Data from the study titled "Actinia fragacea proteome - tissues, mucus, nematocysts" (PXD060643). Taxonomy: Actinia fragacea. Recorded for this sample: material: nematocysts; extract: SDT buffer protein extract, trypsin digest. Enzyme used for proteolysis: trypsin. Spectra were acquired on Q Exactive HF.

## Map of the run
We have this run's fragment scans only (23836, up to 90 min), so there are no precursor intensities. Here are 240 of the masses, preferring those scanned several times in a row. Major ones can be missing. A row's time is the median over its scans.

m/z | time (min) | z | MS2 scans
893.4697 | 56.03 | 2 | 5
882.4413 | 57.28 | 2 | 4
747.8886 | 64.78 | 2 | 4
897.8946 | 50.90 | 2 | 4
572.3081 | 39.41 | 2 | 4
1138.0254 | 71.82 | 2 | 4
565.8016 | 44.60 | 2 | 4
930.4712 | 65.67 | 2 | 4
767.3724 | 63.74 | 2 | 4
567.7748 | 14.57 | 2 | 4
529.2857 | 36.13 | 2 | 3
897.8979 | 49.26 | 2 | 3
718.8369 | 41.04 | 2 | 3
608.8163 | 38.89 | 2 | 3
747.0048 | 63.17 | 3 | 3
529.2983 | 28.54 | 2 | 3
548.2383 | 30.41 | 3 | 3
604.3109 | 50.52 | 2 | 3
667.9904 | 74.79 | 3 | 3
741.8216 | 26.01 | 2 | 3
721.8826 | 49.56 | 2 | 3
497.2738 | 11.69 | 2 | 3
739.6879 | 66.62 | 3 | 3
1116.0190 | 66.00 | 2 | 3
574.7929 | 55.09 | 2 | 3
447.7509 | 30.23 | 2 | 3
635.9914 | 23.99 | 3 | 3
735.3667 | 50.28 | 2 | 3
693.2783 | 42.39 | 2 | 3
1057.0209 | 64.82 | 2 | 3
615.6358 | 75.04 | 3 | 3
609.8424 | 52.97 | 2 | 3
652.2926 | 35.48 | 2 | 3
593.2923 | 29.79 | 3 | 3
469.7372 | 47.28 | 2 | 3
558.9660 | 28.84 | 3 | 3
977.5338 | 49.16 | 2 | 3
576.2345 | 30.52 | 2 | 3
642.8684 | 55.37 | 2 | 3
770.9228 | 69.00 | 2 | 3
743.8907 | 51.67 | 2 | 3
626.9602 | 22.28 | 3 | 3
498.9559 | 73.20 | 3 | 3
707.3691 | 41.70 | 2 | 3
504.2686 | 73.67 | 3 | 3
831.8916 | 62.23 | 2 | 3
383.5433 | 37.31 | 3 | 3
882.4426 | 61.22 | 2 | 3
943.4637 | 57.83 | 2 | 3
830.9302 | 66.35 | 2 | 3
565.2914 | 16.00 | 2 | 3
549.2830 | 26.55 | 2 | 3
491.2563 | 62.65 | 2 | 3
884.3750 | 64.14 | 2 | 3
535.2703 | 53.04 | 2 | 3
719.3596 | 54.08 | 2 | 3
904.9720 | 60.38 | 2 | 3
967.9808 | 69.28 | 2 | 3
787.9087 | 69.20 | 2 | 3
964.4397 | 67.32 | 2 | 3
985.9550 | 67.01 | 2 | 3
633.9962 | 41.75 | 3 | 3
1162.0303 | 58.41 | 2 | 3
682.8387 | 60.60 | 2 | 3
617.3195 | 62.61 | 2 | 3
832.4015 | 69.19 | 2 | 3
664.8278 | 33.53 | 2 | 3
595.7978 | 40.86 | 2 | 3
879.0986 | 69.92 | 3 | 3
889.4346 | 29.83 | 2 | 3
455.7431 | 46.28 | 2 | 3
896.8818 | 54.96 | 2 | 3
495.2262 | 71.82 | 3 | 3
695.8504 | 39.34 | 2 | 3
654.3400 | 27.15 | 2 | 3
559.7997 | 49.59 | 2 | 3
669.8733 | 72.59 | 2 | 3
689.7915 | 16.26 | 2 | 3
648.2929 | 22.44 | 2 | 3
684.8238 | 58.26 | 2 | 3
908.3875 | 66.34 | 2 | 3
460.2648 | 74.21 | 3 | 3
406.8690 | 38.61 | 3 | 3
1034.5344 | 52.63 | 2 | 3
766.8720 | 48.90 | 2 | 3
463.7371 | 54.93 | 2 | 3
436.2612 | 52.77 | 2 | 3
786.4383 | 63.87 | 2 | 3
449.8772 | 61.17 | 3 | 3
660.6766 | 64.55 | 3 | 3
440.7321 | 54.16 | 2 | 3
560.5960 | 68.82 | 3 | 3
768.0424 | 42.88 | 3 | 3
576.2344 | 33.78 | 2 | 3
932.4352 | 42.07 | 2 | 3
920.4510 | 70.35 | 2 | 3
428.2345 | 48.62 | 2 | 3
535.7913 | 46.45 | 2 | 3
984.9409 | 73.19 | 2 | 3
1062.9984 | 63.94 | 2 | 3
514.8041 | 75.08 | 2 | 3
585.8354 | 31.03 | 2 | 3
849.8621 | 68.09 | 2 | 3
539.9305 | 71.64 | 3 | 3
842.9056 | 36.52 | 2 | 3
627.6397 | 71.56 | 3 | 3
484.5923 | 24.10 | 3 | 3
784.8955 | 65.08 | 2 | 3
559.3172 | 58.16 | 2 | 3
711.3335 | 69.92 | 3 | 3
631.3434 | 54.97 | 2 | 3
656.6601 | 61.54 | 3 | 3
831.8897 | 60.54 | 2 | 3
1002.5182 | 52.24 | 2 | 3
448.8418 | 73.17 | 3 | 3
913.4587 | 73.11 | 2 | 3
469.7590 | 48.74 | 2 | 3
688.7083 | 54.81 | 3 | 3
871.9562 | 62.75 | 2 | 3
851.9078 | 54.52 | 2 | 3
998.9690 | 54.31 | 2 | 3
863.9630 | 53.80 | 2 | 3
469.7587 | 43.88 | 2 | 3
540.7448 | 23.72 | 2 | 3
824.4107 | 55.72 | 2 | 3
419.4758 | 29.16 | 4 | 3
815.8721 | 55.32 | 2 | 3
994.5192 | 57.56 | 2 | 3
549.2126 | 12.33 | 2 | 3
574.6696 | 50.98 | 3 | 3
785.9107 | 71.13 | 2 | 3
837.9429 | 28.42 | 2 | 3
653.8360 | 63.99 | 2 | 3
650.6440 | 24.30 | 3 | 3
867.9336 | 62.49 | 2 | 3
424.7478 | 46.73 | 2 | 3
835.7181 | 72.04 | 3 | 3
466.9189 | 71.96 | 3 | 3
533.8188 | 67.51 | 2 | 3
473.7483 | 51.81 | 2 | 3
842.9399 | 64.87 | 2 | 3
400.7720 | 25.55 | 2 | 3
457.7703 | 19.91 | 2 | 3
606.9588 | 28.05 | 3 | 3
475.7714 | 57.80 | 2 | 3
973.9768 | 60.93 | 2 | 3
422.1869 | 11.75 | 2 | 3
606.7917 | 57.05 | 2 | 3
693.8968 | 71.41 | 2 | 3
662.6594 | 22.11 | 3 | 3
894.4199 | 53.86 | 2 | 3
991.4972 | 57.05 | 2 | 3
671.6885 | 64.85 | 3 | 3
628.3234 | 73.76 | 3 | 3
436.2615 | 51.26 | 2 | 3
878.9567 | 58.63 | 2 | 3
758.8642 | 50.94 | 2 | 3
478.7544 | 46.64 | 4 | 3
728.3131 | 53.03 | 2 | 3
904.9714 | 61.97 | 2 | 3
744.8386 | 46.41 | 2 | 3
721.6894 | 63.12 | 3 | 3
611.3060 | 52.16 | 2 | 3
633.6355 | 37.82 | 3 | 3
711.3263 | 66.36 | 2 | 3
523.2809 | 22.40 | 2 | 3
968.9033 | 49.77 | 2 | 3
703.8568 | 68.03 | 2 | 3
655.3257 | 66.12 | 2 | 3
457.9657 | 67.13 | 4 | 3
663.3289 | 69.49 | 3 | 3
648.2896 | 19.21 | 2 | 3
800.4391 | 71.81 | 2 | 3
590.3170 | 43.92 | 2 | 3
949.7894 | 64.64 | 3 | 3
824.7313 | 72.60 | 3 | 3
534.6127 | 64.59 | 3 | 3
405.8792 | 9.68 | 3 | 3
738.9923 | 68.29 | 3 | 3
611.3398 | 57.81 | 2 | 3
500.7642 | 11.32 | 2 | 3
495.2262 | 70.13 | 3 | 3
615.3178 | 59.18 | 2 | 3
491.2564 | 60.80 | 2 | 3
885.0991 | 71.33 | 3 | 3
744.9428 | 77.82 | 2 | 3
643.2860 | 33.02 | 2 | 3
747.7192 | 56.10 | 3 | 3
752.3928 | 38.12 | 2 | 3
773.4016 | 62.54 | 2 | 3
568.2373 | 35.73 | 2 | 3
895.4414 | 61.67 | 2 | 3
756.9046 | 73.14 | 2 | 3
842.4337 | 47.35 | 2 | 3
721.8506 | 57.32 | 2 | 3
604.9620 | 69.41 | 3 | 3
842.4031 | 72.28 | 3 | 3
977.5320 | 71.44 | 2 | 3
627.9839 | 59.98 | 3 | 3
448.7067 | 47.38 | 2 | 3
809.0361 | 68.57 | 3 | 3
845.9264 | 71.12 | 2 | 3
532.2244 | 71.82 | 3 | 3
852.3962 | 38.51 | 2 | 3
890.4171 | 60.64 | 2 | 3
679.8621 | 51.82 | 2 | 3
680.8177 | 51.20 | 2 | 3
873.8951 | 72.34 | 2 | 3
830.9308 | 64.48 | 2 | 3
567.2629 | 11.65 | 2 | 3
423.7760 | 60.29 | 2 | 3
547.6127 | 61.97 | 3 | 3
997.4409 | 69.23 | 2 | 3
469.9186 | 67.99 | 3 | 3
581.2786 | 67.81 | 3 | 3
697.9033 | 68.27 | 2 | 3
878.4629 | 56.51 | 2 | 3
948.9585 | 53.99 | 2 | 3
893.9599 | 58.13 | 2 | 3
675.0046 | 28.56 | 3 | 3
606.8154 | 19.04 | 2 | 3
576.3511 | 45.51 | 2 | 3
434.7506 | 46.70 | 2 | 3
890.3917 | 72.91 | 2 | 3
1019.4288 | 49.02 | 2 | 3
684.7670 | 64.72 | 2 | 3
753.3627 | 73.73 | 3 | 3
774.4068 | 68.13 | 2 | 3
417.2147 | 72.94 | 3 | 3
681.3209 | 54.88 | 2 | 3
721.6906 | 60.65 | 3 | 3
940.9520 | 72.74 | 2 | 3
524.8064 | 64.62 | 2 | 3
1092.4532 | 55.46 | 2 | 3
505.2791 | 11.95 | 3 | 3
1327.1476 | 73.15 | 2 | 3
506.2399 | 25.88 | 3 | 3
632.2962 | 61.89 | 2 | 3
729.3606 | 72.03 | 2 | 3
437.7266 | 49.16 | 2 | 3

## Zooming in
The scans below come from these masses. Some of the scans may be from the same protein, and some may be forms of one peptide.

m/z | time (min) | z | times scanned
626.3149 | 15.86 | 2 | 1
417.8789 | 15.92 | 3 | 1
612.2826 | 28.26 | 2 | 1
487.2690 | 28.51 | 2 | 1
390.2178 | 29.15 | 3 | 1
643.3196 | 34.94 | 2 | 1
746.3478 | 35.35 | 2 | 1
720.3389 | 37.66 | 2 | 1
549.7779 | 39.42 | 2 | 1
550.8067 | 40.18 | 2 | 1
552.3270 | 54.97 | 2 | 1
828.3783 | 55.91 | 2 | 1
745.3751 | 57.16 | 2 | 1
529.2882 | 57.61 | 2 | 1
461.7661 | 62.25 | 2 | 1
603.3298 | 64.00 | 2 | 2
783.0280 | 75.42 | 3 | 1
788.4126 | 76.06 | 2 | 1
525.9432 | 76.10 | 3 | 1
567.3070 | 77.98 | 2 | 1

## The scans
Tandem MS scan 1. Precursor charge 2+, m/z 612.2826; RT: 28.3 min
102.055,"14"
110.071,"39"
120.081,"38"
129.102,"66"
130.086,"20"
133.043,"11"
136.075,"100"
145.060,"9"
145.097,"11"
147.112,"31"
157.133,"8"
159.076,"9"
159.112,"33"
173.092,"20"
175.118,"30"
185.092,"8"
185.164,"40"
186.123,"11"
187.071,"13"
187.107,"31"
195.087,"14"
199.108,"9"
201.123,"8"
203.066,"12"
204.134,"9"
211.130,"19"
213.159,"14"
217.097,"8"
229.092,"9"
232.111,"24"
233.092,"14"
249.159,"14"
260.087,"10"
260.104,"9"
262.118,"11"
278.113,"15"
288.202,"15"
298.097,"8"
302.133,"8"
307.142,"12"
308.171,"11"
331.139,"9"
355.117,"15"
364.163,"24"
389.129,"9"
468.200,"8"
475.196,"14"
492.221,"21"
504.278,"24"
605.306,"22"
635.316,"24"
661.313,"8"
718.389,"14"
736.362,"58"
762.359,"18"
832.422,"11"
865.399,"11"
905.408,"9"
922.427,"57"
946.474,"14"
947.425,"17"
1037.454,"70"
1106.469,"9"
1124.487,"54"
Labelled peaks:
175.118 → y1 +R
288.202 → y2 +L
504.278 → y4 +SE
635.316 → y5 +M
736.362 → y6 +T
865.399 → y7 +E
922.427 → y8 +G
1037.454 → y9 +D
1124.487 → y10 +S
187.107 → b2 +VS
302.133 → b3 +D
905.408 → y8-NH3
1106.469 → y10-H2O
159.112 → a2
260.087 → internal SDG
389.129 → internal SDGE
102.055 → imm. E
Peptide: VSDGETMSELR, 0.99
Source protein: Ubiquitin carboxyl-terminal hydrolase (LOC116292686, A0A6P8HTE0, Actinia tenebrosa)

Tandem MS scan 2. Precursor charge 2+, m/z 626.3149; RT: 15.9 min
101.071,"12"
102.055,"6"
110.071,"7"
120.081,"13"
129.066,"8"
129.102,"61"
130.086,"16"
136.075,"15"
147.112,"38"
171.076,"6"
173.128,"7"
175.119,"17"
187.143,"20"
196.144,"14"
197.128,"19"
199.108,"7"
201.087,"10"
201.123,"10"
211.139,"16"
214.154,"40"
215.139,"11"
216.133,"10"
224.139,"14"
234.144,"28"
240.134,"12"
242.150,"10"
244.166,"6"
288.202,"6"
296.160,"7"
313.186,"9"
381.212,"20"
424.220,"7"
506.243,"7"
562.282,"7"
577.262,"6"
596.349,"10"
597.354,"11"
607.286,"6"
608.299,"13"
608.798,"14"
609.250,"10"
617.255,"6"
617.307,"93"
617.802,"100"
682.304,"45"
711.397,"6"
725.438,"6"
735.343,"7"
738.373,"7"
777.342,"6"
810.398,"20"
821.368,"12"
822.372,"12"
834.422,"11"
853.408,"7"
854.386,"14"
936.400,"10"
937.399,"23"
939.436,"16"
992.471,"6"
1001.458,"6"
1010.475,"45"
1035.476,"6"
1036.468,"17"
Labelled peaks:
147.112 → y1 +K
234.144 → y2 +S
381.212 → y3 +F
682.304 → y6 +GED
810.398 → y7 +K
939.436 → y8 +E
1010.475 → y9 +A
562.282 → y10(2+) +L
242.150 → b2 +QL
313.186 → b3 +A
129.102 → y1-H2O
130.086 → y1-NH3
216.133 → y2-H2O
992.471 → y9-H2O
224.139 → b2-H2O
296.160 → b3-NH3
424.220 → b4-H2O
738.373 → b7-H2O
853.408 → b8-H2O
854.386 → b8-NH3
1001.458 → b9-NH3
101.071 → a1
214.154 → a2
617.307 → p-H2O(2+)
617.802 → p-NH3(2+)
201.087 → internal AE
102.055 → imm. E
120.081 → imm. F
Peptide: QLAEKGEDFSK, 0.99
Source protein: Uncharacterized protein LOC116306116 (LOC116306116, A0A6P8IXB5, Actinia tenebrosa)

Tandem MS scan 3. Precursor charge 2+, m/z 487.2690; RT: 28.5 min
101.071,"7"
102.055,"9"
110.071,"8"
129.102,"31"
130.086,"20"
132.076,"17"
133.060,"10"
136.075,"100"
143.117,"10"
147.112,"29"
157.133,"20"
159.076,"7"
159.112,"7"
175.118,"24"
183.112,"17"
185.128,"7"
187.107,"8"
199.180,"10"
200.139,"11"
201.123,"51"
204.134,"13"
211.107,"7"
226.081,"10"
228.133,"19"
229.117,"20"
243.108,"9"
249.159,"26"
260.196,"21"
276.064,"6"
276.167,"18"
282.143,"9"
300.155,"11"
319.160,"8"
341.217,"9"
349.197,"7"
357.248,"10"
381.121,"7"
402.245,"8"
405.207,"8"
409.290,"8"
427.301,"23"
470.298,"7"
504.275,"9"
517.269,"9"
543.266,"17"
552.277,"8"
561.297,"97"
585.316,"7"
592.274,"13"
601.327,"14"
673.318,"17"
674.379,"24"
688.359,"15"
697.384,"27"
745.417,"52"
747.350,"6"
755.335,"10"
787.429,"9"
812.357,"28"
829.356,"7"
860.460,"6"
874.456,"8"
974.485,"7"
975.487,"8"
Labelled peaks:
175.118 → y1 +R
276.167 → y2 +T
405.207 → y3 +E
504.275 → y4 +V
561.297 → y5 +G
674.379 → y6 +I
745.417 → y7 +A
229.117 → b2 +EV
300.155 → b3 +A
211.107 → b2-H2O
282.143 → b3-H2O
102.055 → a1
201.123 → a2
341.217 → internal VAIG
Peptide: EVAIGVETR, 0.99
Source protein: V-type proton ATPase subunit a (LOC116308517, A0A6P8JEJ3, Actinia tenebrosa)

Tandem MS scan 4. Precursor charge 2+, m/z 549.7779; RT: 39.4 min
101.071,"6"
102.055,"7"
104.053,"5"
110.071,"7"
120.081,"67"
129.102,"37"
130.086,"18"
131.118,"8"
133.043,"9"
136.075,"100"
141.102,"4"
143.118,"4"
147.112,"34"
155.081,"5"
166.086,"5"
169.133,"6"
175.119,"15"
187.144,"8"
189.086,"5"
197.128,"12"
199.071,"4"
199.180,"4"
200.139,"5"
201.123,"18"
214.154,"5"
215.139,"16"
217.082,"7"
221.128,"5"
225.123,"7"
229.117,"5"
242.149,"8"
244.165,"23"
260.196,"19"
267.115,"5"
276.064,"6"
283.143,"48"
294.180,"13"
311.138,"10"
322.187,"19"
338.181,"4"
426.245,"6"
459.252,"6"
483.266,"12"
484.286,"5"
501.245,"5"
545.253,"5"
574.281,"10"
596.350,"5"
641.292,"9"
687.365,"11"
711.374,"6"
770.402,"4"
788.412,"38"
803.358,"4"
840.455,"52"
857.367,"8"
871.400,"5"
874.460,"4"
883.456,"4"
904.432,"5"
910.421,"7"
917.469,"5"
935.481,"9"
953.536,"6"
Labelled peaks:
147.112 → y1 +K
244.165 → y2 +P
459.252 → y4 +NT
574.281 → y5 +D
687.365 → y6 +L
788.412 → y7 +T
935.481 → y8 +F
311.138 → b2 +YF
129.102 → y1-H2O
130.086 → y1-NH3
221.128 → y4-H2O(2+)
770.402 → y7-H2O
917.469 → y8-H2O
283.143 → a2
187.144 → internal TL-CO
197.128 → internal TL-H2O
201.123 → internal LD-CO
215.139 → internal TL
229.117 → internal LD
120.081 → imm. F
136.075 → imm. Y
Peptide: YFTLDNTPK, 0.99
Source protein: Serine/threonine-protein phosphatase CPPED1-like (LOC116295662, A0A6P8HVP6, Actinia tenebrosa)

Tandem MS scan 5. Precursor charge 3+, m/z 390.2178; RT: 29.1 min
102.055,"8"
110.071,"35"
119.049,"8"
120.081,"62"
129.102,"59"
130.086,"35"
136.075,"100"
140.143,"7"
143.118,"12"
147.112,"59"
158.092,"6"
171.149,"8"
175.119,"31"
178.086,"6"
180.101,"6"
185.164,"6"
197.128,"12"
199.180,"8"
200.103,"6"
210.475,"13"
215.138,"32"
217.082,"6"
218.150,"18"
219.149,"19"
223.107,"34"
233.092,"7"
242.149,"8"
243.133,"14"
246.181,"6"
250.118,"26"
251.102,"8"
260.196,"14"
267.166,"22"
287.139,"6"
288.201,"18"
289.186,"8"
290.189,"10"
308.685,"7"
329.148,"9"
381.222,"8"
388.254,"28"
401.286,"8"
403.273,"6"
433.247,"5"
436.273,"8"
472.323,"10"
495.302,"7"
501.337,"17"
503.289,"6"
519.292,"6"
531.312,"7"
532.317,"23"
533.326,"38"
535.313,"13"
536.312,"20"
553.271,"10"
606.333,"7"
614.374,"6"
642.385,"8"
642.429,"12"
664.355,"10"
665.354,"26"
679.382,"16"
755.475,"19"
Labelled peaks:
147.112 → y1 +K
260.196 → y2 +I
642.385 → y5 +ERP
755.475 → y6 +L
503.289 → y8(2+) +SY
251.102 → b2 +YS
129.102 → y1-H2O
130.086 → y1-NH3
233.092 → b2-H2O
223.107 → a2
102.055 → imm. E
136.075 → imm. Y
Peptide: YSYLERPIK, 0.99
Source protein: Ubiquitin carboxyl-terminal hydrolase (LOC116292686, A0A6P8HTE0, Actinia tenebrosa)

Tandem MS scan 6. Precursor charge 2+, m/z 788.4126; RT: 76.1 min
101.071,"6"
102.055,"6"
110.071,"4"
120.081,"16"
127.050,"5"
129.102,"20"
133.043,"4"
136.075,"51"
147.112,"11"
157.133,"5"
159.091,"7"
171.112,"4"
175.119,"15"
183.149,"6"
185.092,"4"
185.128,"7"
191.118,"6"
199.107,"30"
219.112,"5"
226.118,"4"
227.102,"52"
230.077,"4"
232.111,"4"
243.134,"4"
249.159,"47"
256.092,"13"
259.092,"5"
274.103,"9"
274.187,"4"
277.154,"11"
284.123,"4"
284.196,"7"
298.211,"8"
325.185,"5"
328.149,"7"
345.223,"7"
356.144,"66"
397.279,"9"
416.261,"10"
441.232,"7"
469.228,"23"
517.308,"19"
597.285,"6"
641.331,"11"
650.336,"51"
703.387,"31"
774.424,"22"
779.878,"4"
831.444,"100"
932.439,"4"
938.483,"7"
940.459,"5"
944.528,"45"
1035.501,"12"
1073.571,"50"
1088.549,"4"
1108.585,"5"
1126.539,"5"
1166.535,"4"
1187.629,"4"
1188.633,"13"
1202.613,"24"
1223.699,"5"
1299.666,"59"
Labelled peaks:
175.119 → y1 +R
274.187 → y2 +V
345.223 → y3 +A
416.261 → y4 +A
517.308 → y5 +T
703.387 → y6 +W
774.424 → y7 +A
831.444 → y8 +G
944.528 → y9 +L
1073.571 → y10 +E
1202.613 → y11 +E
1299.666 → y12 +P
650.336 → y12(2+)
277.154 → b2 +YL
641.331 → y12-H2O(2+)
249.159 → a2
171.112 → internal LG
199.107 → internal PE-CO
227.102 → internal PE
243.134 → internal EL
259.092 → internal EE
356.144 → internal PEE
469.228 → internal LPEE
597.285 → internal PEELGA
102.055 → imm. E
136.075 → imm. Y
159.091 → imm. W
Peptide: YLPEELGAWTAAVR, 0.99
Source protein: Uncharacterized protein LOC116306116 (LOC116306116, A0A6P8IXB5, Actinia tenebrosa)

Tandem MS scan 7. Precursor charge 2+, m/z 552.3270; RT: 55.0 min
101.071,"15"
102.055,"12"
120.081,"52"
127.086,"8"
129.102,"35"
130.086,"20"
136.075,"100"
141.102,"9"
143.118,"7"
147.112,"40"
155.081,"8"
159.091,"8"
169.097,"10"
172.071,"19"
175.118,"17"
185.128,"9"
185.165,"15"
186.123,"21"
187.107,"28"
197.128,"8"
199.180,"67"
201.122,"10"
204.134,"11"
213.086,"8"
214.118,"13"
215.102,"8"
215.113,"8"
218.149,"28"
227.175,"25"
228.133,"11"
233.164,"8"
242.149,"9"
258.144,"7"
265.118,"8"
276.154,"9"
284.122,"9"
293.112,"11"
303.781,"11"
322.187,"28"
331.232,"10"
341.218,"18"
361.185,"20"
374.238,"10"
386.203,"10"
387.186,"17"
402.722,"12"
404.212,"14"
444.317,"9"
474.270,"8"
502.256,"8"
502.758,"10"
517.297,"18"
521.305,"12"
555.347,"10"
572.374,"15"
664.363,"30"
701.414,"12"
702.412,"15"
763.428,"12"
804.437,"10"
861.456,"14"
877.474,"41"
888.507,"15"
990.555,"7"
Labelled peaks:
147.112 → y1 +K
276.154 → y2 +E
404.212 → y3 +Q
517.297 → y4 +I
664.363 → y5 +F
763.428 → y6 +V
877.474 → y7 +N
990.555 → y8 +L
227.175 → b2 +LL
341.218 → b3 +N
129.102 → y1-H2O
130.086 → y1-NH3
258.144 → y2-H2O
386.203 → y3-H2O
387.186 → y3-NH3
199.180 → a2
361.185 → internal NVF
474.270 → internal LNVF
101.071 → imm. Q
102.055 → imm. E
120.081 → imm. F
Peptide: LLNVFIQEK, 0.99
Source protein: Glutamine amidotransferase-like class 1 domain-containing protein 1 (LOC116295853, A0A6P8I4F6, Actinia tenebrosa)

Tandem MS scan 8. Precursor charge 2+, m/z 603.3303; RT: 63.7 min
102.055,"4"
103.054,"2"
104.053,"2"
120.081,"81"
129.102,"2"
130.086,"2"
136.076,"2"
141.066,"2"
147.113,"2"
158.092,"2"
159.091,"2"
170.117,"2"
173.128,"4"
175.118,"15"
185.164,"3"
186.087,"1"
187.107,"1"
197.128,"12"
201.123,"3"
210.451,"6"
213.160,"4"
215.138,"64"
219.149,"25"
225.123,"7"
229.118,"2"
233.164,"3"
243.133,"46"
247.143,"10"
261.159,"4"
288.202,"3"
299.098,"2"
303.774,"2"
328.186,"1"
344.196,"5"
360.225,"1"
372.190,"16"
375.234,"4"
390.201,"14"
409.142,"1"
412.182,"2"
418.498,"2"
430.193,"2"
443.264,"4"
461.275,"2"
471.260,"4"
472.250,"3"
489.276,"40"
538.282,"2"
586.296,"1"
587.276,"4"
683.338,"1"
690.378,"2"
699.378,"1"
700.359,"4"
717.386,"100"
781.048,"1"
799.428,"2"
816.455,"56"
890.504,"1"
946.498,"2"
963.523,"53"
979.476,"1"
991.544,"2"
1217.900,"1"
Labelled peaks:
175.118 → y1 +R
288.202 → y2 +L
375.234 → y3 +S
816.455 → y7
963.523 → y8 +F
243.133 → b2 +EL
390.201 → b3 +F
717.386 → b6 +VLD
158.092 → y1-NH3
472.250 → y4-NH3
586.296 → y5-H2O
587.276 → y5-NH3
700.359 → y6-NH3
799.428 → y7-NH3
946.498 → y8-NH3
225.123 → b2-H2O
372.190 → b3-H2O
471.260 → b4-H2O
102.055 → a1
215.138 → a2
173.128 → internal SL-CO
185.164 → internal VL-CO
201.123 → internal SL
213.160 → internal VL
219.149 → internal FV-CO
229.118 → internal LD
233.164 → internal LF-CO
247.143 → internal FV
261.159 → internal LF
328.186 → internal VLD
360.225 → internal LFV
430.193 → internal LDNS
120.081 → imm. F
Peptide: ELFVLDNSLR, 0.99
Source protein: Uncharacterized protein LOC116306116 (LOC116306116, A0A6P8IXB5, Actinia tenebrosa)

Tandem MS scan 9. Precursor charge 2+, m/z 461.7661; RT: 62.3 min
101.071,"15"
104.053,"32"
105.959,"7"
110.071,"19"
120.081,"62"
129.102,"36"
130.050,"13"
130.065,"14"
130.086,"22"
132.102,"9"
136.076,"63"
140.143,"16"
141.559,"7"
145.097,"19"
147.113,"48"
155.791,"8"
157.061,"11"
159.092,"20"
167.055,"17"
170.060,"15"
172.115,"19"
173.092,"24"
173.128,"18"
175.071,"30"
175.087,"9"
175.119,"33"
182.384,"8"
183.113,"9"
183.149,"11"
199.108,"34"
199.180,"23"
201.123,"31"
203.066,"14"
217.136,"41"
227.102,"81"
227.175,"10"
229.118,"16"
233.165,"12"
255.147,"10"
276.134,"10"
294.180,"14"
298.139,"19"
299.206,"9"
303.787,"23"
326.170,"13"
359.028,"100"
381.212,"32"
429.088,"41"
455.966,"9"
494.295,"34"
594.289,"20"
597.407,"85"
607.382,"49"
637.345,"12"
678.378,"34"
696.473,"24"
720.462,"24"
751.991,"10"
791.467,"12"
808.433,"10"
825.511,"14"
Labelled peaks:
147.113 → y1 +K
294.180 → y2 +F
381.212 → y3 +S
494.295 → y4 +L
607.382 → y5 +L
720.462 → y6 +L
203.066 → b2 +DS
129.102 → y1-H2O
130.086 → y1-NH3
298.139 → b3-H2O
175.071 → a2
120.081 → imm. F
Peptide: DSLLLSFK, 0.99
Source protein: Cleavage and polyadenylation specificity factor subunit 1-like isoform X1 (LOC116297825, A0A6P8IB55, Actinia tenebrosa)

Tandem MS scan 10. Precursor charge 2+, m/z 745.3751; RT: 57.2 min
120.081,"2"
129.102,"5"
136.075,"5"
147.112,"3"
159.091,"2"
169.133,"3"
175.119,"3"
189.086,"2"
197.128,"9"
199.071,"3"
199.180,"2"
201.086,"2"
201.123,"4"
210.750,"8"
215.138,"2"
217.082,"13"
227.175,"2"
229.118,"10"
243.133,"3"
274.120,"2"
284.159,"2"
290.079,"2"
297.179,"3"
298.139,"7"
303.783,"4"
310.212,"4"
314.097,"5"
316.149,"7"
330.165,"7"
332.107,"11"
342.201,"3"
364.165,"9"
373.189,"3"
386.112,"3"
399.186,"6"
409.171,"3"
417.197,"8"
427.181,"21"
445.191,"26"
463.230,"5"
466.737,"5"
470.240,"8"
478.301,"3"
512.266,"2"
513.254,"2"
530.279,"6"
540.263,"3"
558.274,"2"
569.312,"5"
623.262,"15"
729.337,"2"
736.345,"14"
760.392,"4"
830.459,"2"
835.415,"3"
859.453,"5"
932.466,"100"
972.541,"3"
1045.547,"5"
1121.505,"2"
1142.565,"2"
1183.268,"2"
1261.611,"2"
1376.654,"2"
Labelled peaks:
147.112 → y1 +K
364.165 → y3 +C(cam)G
463.230 → y4 +V
623.262 → y5 +C(cam)
736.345 → y6 +I
835.415 → y7 +V
932.466 → y8 +P
466.737 → y8(2+)
1045.547 → y9 +I
1376.654 → y12 +DSE
229.118 → b2 +LD
316.149 → b3 +S
445.191 → b4 +E
558.274 → b5 +I
129.102 → y1-H2O
298.139 → b3-H2O
427.181 → b4-H2O
540.263 → b5-H2O
201.123 → a2
417.197 → a4
530.279 → a5
169.133 → internal PV-CO
189.086 → internal SE-CO
197.128 → internal PV
199.071 → internal SE-H2O
215.138 → internal EI-CO
217.082 → internal SE
243.133 → internal EI
274.120 → internal IC(cam)
310.212 → internal IPV
314.097 → internal DSE-H2O
330.165 → internal SEI
332.107 → internal DSE
373.189 → internal VIC(cam)
470.240 → internal PVIC(cam)
569.312 → internal PVIC(cam)V
729.337 → internal PVIC(cam)VC(cam)
Peptide: LDSEIPVIC(cam)VC(cam)GK, 0.99
Source protein: Serine/threonine-protein phosphatase CPPED1-like (LOC116295662, A0A6P8HVP6, Actinia tenebrosa)

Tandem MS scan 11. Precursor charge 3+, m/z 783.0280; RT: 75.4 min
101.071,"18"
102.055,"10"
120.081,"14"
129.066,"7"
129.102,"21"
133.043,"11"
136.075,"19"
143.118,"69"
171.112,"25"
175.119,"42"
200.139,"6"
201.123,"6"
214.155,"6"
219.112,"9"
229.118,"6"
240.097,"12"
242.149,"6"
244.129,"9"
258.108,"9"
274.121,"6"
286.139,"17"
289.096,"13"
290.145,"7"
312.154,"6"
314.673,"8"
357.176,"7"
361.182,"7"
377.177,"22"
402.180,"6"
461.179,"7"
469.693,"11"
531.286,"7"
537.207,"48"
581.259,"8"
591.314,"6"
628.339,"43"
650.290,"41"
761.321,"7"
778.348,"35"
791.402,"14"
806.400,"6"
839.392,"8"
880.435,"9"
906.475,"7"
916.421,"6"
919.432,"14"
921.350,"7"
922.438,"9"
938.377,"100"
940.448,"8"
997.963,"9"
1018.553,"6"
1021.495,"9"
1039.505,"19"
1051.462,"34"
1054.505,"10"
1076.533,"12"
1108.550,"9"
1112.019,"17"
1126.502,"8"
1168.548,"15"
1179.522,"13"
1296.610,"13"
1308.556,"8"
Labelled peaks:
175.119 → y1 +R
290.145 → y2 +D
377.177 → y3 +S
537.207 → y4 +C(cam)
650.290 → y5 +L
778.348 → y6 +Q
938.377 → y7 +C(cam)
469.693 → y7(2+)
1051.462 → y8 +I
1179.522 → y9 +Q
1308.556 → y10 +E
171.112 → b2 +GI
286.139 → b3 +D
839.392 → b7
1039.505 → b9 +TV
1168.548 → b10 +E
1296.610 → b11 +Q
761.321 → y6-NH3
921.350 → y7-NH3
461.179 → y7-NH3(2+)
581.259 → y9-H2O(2+)
1021.495 → b9-H2O
143.118 → a2
201.123 → internal TV
214.155 → internal QI-CO
229.118 → internal ID
240.097 → internal EQ-H2O
242.149 → internal QI
244.129 → internal DK
258.108 → internal EQ
274.121 → internal IC(cam)
289.096 → internal C(cam)Q
357.176 → internal VEQ
402.180 → internal QIC(cam)
101.071 → imm. Q
102.055 → imm. E
120.081 → imm. F
133.043 → imm. C(cam)
136.075 → imm. Y
Peptide: GIDYDKFTVEQIC(cam)QLC(cam)SDR, 0.99
Source protein: Uncharacterized protein LOC116306116 (LOC116306116, A0A6P8IXB5, Actinia tenebrosa)

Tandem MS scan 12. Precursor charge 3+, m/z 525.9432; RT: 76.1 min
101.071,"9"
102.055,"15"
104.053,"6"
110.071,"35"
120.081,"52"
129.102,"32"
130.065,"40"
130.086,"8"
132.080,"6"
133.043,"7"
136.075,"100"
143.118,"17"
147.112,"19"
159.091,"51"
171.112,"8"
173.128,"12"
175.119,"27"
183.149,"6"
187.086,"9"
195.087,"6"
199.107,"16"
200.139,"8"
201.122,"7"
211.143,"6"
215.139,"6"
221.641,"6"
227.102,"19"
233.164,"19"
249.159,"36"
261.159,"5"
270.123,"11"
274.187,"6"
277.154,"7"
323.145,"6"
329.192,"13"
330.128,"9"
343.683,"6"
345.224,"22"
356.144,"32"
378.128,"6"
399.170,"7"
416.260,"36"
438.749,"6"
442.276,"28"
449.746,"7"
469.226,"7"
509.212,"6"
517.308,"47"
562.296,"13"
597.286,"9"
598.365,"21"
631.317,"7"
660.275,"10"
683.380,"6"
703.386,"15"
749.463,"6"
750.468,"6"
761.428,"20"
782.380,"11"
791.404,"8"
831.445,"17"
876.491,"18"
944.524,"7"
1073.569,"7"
The same neutral mass as scan 6, at another charge and at about the same time. The peaks in common include scan 6's y2, y3, y4, y5, y6, y8, y9 and y10.
Labelled peaks:
175.119 → y1 +R
274.187 → y2 +V
345.224 → y3 +A
416.260 → y4 +A
517.308 → y5 +T
703.386 → y6 +W
831.445 → y8 +GA
944.524 → y9 +L
1073.569 → y10 +E
277.154 → b2 +YL
343.683 → y6-NH3(2+)
249.159 → a2
356.144 → internal PEE
469.226 → internal LPEE
597.286 → internal PEELGA
102.055 → imm. E
136.075 → imm. Y
159.091 → imm. W
Peptide: YLPEELGAWTAAVR, 0.99
Source protein: Uncharacterized protein LOC116306116 (LOC116306116, A0A6P8IXB5, Actinia tenebrosa)

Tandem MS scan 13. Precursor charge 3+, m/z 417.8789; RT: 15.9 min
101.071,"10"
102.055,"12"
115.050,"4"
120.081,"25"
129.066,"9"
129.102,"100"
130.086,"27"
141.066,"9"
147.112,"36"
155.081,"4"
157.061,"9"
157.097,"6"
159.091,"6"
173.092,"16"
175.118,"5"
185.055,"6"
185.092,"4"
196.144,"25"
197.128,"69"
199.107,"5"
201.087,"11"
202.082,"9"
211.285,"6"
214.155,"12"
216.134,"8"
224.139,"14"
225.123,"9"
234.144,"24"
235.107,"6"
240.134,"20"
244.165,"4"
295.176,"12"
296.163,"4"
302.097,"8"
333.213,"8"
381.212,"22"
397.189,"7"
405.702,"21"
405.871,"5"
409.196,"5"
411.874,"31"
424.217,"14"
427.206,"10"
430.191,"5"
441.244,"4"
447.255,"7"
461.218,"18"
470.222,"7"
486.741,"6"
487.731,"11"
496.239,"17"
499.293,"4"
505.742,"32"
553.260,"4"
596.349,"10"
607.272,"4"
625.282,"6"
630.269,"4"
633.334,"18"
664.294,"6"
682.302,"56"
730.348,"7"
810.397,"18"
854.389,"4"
The same neutral mass as scan 2, in a different charge state and at about the same time. Recurring here: scan 2's y1, y2, y3, y6 and y7.
Labelled peaks:
147.112 → y1 +K
234.144 → y2 +S
381.212 → y3 +F
496.239 → y4 +D
625.282 → y5 +E
682.302 → y6 +G
810.397 → y7 +K
405.702 → y7(2+)
470.222 → y8(2+) +E
505.742 → y9(2+) +A
553.260 → b10(2+)
129.102 → y1-H2O
130.086 → y1-NH3
216.134 → y2-H2O
607.272 → y5-H2O
664.294 → y6-H2O
397.189 → y7-NH3(2+)
461.218 → y8-H2O(2+)
224.139 → b2-H2O
225.123 → b2-NH3
295.176 → b3-H2O
296.163 → b3-NH3
424.217 → b4-H2O
854.389 → b8-NH3
427.206 → b8-H2O(2+)
101.071 → a1
214.155 → a2
411.874 → p-H2O(3+)
173.092 → internal AE-CO
201.087 → internal AE
235.107 → internal FS
302.097 → internal GED
430.191 → internal KGED
102.055 → imm. E
120.081 → imm. F
Peptide: QLAEKGEDFSK, 0.99
Source protein: Uncharacterized protein LOC116306116 (LOC116306116, A0A6P8IXB5, Actinia tenebrosa)

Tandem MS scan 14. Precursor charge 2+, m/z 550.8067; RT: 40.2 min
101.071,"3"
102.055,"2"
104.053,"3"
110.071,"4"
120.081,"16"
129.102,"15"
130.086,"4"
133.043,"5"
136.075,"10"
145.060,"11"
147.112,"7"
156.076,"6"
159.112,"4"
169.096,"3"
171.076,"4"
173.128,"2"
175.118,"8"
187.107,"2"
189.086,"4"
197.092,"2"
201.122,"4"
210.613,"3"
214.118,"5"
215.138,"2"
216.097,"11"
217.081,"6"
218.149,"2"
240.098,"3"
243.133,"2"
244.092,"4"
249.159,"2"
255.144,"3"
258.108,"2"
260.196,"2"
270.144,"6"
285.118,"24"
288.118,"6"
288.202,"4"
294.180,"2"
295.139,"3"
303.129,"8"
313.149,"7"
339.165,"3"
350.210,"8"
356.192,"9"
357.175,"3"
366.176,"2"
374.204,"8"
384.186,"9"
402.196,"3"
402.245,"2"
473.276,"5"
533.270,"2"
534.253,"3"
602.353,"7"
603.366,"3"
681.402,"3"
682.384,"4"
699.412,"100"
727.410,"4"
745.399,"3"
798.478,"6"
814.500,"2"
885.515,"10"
Labelled peaks:
175.118 → y1 +R
402.245 → y3 +LN
699.412 → y6 +PSI
350.210 → y6(2+)
798.478 → y7 +V
885.515 → y8 +S
145.060 → b2 +SG
216.097 → b3 +A
303.129 → b4 +S
402.196 → b5 +V
681.402 → y6-H2O
682.384 → y6-NH3
285.118 → b4-H2O
384.186 → b5-H2O
374.204 → a5
159.112 → internal SV-CO
169.096 → internal SV-H2O
173.128 → internal SI-CO
187.107 → internal SV
201.122 → internal SI
Peptide: SGASVPSILNR, 0.98
Source protein: V-type proton ATPase subunit a (LOC116308517, A0A6P8JEJ3, Actinia tenebrosa)

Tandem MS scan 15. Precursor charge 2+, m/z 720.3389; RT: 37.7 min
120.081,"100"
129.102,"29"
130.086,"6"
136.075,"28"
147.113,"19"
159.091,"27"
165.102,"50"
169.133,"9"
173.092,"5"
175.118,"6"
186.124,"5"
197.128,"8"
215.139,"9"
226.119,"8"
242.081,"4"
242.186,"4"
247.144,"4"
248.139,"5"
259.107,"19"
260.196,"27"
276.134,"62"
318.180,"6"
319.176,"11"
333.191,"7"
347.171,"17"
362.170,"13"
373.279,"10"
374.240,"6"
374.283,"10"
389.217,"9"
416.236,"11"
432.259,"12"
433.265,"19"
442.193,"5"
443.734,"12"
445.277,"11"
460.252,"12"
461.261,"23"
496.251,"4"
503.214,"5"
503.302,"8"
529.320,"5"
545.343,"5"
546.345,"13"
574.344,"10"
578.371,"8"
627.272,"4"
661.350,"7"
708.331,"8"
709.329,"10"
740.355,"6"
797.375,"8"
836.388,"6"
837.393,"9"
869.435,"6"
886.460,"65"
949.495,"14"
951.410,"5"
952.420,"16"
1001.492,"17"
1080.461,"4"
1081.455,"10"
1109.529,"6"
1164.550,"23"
Labelled peaks:
147.113 → y1 +K
260.196 → y2 +I
374.240 → y3 +N
445.277 → y4 +A
661.350 → y6 +TD
886.460 → y8 +PQ
443.734 → y8(2+)
1001.492 → y9 +D
1164.550 → y10 +Y
276.134 → b2 +FQ
129.102 → y1-H2O
130.086 → y1-NH3
242.186 → y2-H2O
869.435 → y8-NH3
259.107 → b2-NH3
248.139 → a2
226.119 → internal PQ
442.193 → internal DPQT
627.272 → internal PQTDAN
120.081 → imm. F
136.075 → imm. Y
Peptide: FQYDPQTDANIK, 0.90
Source protein: Ubiquitin carboxyl-terminal hydrolase (LOC116292686, A0A6P8HTE0, Actinia tenebrosa)

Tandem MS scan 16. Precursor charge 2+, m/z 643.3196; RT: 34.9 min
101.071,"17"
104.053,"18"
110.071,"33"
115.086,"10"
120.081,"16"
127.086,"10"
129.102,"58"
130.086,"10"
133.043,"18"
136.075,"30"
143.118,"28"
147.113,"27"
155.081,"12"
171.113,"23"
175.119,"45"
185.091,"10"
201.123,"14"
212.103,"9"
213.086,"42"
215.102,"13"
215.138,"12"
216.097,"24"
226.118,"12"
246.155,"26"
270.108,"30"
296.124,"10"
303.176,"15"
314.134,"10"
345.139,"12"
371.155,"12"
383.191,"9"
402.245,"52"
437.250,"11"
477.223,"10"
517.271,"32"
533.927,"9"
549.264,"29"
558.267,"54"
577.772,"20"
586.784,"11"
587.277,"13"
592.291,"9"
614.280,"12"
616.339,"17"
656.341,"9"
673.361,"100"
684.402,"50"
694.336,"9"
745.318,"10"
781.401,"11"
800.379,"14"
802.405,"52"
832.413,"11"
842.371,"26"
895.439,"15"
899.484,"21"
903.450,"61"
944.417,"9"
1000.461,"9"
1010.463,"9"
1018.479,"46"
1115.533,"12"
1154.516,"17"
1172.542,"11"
Labelled peaks:
175.119 → y1 +R
246.155 → y2 +A
303.176 → y3 +G
402.245 → y4 +V
517.271 → y5 +D
616.339 → y6 +V
673.361 → y7 +G
802.405 → y8 +E
903.450 → y9 +T
1018.479 → y10 +D
1115.533 → y11 +P
558.267 → y11(2+)
1172.542 → y12 +G
586.784 → y12(2+)
171.113 → b2 +LG
383.191 → b4 +PD
656.341 → y7-NH3
1000.461 → y10-H2O
549.264 → y11-H2O(2+)
577.772 → y12-H2O(2+)
143.118 → a2
127.086 → internal GP-CO
155.081 → internal GP
185.091 → internal PD-CO
213.086 → internal PD
215.102 → internal VD
270.108 → internal GPD
296.124 → internal PDT-H2O
314.134 → internal PDT
371.155 → internal GPDT
Peptide: LGPDTEGVDVGAR, 0.90
Source protein: Probable quinone oxidoreductase (LOC116297740, A0A6P8HZU0, Actinia tenebrosa)

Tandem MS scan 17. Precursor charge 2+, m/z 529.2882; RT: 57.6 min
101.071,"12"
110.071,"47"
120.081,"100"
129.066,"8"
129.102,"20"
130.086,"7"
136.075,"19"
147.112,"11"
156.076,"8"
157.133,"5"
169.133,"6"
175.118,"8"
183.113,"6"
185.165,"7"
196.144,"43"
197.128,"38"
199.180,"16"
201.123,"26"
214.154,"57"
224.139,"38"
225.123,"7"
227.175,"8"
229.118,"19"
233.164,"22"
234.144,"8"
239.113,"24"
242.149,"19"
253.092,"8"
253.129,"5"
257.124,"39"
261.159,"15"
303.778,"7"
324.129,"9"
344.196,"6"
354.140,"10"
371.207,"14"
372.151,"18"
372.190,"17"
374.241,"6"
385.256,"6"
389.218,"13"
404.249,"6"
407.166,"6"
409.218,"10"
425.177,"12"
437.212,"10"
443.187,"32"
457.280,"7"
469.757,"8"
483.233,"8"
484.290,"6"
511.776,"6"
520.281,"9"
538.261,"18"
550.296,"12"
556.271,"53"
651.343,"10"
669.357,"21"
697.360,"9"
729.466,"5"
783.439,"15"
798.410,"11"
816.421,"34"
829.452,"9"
Labelled peaks:
257.124 → y2 +HT
372.151 → y3 +D
443.187 → y4 +A
556.271 → y5 +L
669.357 → y6 +I
816.421 → y7 +F
242.149 → b2 +QL
389.218 → b3 +F
469.757 → b8(2+)
239.113 → y2-H2O
354.140 → y3-H2O
425.177 → y4-H2O
538.261 → y5-H2O
651.343 → y6-H2O
798.410 → y7-H2O
224.139 → b2-H2O
225.123 → b2-NH3
371.207 → b3-H2O
372.190 → b3-NH3
484.290 → b4-H2O
783.439 → b7-H2O
101.071 → a1
214.154 → a2
520.281 → p-H2O(2+)
199.180 → internal IL-CO
227.175 → internal IL
233.164 → internal LF-CO
253.092 → internal DH
261.159 → internal LF
324.129 → internal ADH
374.241 → internal LFI
437.212 → internal LADH
110.071 → imm. H
120.081 → imm. F
Peptide: QLFILADHT, 0.99
Source protein: Enoyl-[acyl-carrier-protein] reductase, mitochondrial (LOC116288041, A0A6P8H2I7, Actinia tenebrosa)

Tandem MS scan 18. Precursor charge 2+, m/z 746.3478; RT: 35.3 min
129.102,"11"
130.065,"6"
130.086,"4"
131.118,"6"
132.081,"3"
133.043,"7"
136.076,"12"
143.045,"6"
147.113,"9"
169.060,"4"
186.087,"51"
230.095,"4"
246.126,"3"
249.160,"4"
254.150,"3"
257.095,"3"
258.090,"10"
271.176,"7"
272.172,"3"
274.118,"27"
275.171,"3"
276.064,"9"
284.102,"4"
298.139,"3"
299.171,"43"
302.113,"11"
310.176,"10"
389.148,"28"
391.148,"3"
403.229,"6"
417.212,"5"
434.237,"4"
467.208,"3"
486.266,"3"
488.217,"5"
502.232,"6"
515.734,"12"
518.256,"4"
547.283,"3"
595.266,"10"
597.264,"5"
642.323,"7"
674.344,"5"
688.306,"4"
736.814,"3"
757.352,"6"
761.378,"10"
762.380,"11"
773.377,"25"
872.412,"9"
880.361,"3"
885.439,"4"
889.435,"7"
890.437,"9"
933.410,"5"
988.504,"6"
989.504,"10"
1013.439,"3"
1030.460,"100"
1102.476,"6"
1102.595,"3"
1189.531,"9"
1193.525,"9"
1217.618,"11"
Labelled peaks:
547.283 → y5
773.377 → y7 +PE
933.410 → y8 +C(cam)
467.208 → y8(2+)
1030.460 → y9 +P
515.734 → y9(2+)
1193.525 → y10 +Y
597.264 → y10(2+)
186.087 → b2 +AN
299.171 → b3 +L
1013.439 → y9-NH3
169.060 → b2-NH3
271.176 → a3
230.095 → internal PC(cam)-CO
258.090 → internal PC(cam)
133.043 → imm. C(cam)
136.076 → imm. Y
Peptide: ANLYPC(cam)PETAAER, 0.99
Source protein: V-type proton ATPase subunit a (LOC116308517, A0A6P8JEJ3, Actinia tenebrosa)
Probably mixed in: IC(cam)DLVQSGVDQGAK (2+), giving y1 147.113, y3 275.171, b3 389.148, y4 403.229, b4 502.232, y5 518.256, y7 674.344, y8 761.378, y9 889.435, y10 988.504

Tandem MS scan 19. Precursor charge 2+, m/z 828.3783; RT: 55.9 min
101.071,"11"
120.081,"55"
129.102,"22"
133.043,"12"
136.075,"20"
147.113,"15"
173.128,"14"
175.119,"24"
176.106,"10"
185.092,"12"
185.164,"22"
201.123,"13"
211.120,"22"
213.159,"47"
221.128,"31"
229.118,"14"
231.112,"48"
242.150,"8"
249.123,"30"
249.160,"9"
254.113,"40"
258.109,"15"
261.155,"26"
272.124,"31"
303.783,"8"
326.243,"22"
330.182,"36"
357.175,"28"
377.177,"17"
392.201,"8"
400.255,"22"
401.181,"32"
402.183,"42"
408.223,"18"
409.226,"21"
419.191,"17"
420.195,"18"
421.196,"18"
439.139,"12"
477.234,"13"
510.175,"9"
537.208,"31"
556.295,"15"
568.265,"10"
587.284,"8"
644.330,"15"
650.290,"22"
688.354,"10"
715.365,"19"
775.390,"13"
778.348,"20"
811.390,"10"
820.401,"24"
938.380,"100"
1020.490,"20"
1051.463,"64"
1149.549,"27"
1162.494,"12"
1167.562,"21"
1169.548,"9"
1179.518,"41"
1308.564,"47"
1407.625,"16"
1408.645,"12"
Compared with scan 11, this peptide measures about 691.32 Da lighter. The peaks in common include scan 11's y3, y4, y5, y6, y7, y8, y9 and y10. Shifted by that mass: scan 11's b10 to 477.234 (b4 here).
Labelled peaks:
175.119 → y1 +R
377.177 → y3 +SD
537.208 → y4 +C(cam)
650.290 → y5 +L
778.348 → y6 +Q
938.380 → y7 +C(cam)
1051.463 → y8 +I
1179.518 → y9 +Q
1308.564 → y10 +E
1407.625 → y11 +V
249.123 → b2 +FT
477.234 → b4 +VE
1162.494 → y9-NH3
231.112 → b2-H2O
330.182 → b3-H2O
587.284 → b5-H2O
221.128 → a2
173.128 → internal TV-CO
201.123 → internal TV
229.118 → internal VE
242.150 → internal QI
258.109 → internal EQ
357.175 → internal VEQ
101.071 → imm. Q
120.081 → imm. F
133.043 → imm. C(cam)
Peptide: FTVEQIC(cam)QLC(cam)SDR, 0.99
Source protein: Uncharacterized protein LOC116306116 (LOC116306116, A0A6P8IXB5, Actinia tenebrosa)
Probably mixed in: IVLYFSSASGNQEIK (2+), giving y1 147.113, b2 213.159, b3 326.243, y7 775.390, y10 1020.490, y11 1167.562

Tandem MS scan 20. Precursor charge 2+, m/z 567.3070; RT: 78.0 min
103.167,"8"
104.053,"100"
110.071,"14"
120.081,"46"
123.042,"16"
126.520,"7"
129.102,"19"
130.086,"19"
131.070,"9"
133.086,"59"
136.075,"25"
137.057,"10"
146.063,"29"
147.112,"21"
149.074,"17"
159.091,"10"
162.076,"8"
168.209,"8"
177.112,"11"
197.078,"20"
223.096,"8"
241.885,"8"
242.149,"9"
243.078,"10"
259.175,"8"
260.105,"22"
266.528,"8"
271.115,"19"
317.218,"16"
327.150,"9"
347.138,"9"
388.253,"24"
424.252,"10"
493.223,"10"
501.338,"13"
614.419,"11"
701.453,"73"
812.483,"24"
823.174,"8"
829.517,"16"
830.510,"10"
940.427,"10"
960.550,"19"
Labelled peaks:
147.112 → y1 +K
317.218 → y3 +GL
388.253 → y4 +A
501.338 → y5 +L
614.419 → y6 +L
701.453 → y7 +S
829.517 → y8 +Q
960.550 → y9 +M
129.102 → y1-H2O
130.086 → y1-NH3
812.483 → y8-NH3
146.063 → a1
242.149 → internal LAG
260.105 → internal MQ
347.138 → internal MQS
104.053 → imm. M
Peptide: (ac)-MMQSLLAGLK, 0.99
Source protein: Serine/threonine-protein kinase TOR (LOC116299226, A0A6P8IDR4, Actinia tenebrosa)

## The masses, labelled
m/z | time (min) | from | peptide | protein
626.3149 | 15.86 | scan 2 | QLAEKGEDFSK | Uncharacterized protein LOC116306116 (A0A6P8IXB5)
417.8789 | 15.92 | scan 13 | QLAEKGEDFSK | Uncharacterized protein LOC116306116 (A0A6P8IXB5)
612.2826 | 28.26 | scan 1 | VSDGETMSELR | Ubiquitin carboxyl-terminal hydrolase (A0A6P8HTE0)
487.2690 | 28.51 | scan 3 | EVAIGVETR | V-type proton ATPase subunit a (A0A6P8JEJ3)
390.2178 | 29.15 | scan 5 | YSYLERPIK | Ubiquitin carboxyl-terminal hydrolase (A0A6P8HTE0)
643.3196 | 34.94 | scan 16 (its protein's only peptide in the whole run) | LGPDTEGVDVGAR | Probable quinone oxidoreductase (A0A6P8HZU0) (rests on one peptide)
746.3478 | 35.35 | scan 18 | ANLYPC(cam)PETAAER | V-type proton ATPase subunit a (A0A6P8JEJ3)
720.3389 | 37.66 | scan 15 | FQYDPQTDANIK | Ubiquitin carboxyl-terminal hydrolase (A0A6P8HTE0)
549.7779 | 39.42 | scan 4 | YFTLDNTPK | Serine/threonine-protein phosphatase CPPED1-like (A0A6P8HVP6)
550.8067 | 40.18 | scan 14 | SGASVPSILNR | V-type proton ATPase subunit a (A0A6P8JEJ3)
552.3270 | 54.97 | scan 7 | LLNVFIQEK | Glutamine amidotransferase-like class 1 domain-containing protein 1 (A0A6P8I4F6)
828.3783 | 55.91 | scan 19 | FTVEQIC(cam)QLC(cam)SDR | Uncharacterized protein LOC116306116 (A0A6P8IXB5)
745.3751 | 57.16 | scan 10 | LDSEIPVIC(cam)VC(cam)GK | Serine/threonine-protein phosphatase CPPED1-like (A0A6P8HVP6)
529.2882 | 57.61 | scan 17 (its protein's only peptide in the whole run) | QLFILADHT | Enoyl-[acyl-carrier-protein] reductase, mitochondrial (A0A6P8H2I7) (rests on one peptide)
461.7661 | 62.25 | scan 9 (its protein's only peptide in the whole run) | DSLLLSFK | Cleavage and polyadenylation specificity factor subunit 1-like isoform X1 (A0A6P8IB55) (rests on one peptide)
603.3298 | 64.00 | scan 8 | ELFVLDNSLR | Uncharacterized protein LOC116306116 (A0A6P8IXB5)
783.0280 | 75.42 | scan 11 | GIDYDKFTVEQIC(cam)QLC(cam)SDR | Uncharacterized protein LOC116306116 (A0A6P8IXB5)
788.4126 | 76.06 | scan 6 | YLPEELGAWTAAVR | Uncharacterized protein LOC116306116 (A0A6P8IXB5)
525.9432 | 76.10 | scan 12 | YLPEELGAWTAAVR | Uncharacterized protein LOC116306116 (A0A6P8IXB5)
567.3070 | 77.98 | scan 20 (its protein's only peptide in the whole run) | (ac)-MMQSLLAGLK | Serine/threonine-protein kinase TOR (A0A6P8IDR4) (rests on one peptide)

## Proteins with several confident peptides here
- Scans 1, 5 and 15: 3 peptides of Ubiquitin carboxyl-terminal hydrolase (LOC116292686, A0A6P8HTE0, Actinia tenebrosa). These scans cover residues 236-247, 830-840 and 913-921 of its 924 residues.
- Scans 2, 6, 8, 11, 12, 13 and 19: 5 peptides of Uncharacterized protein LOC116306116 (LOC116306116, A0A6P8IXB5, Actinia tenebrosa). These scans cover residues 28-37, 85-95, 142-160 and 219-232 of its 558 residues.
- Scans 3, 14 and 18: 3 peptides of V-type proton ATPase subunit a (LOC116308517, A0A6P8JEJ3, Actinia tenebrosa). These scans cover residues 250-262, 264-272 and 352-362 of its 841 residues.
- Scans 4 and 10: 2 peptides of Serine/threonine-protein phosphatase CPPED1-like (LOC116295662, A0A6P8HVP6, Actinia tenebrosa). These scans cover residues 124-136 and 295-303 of its 310 residues.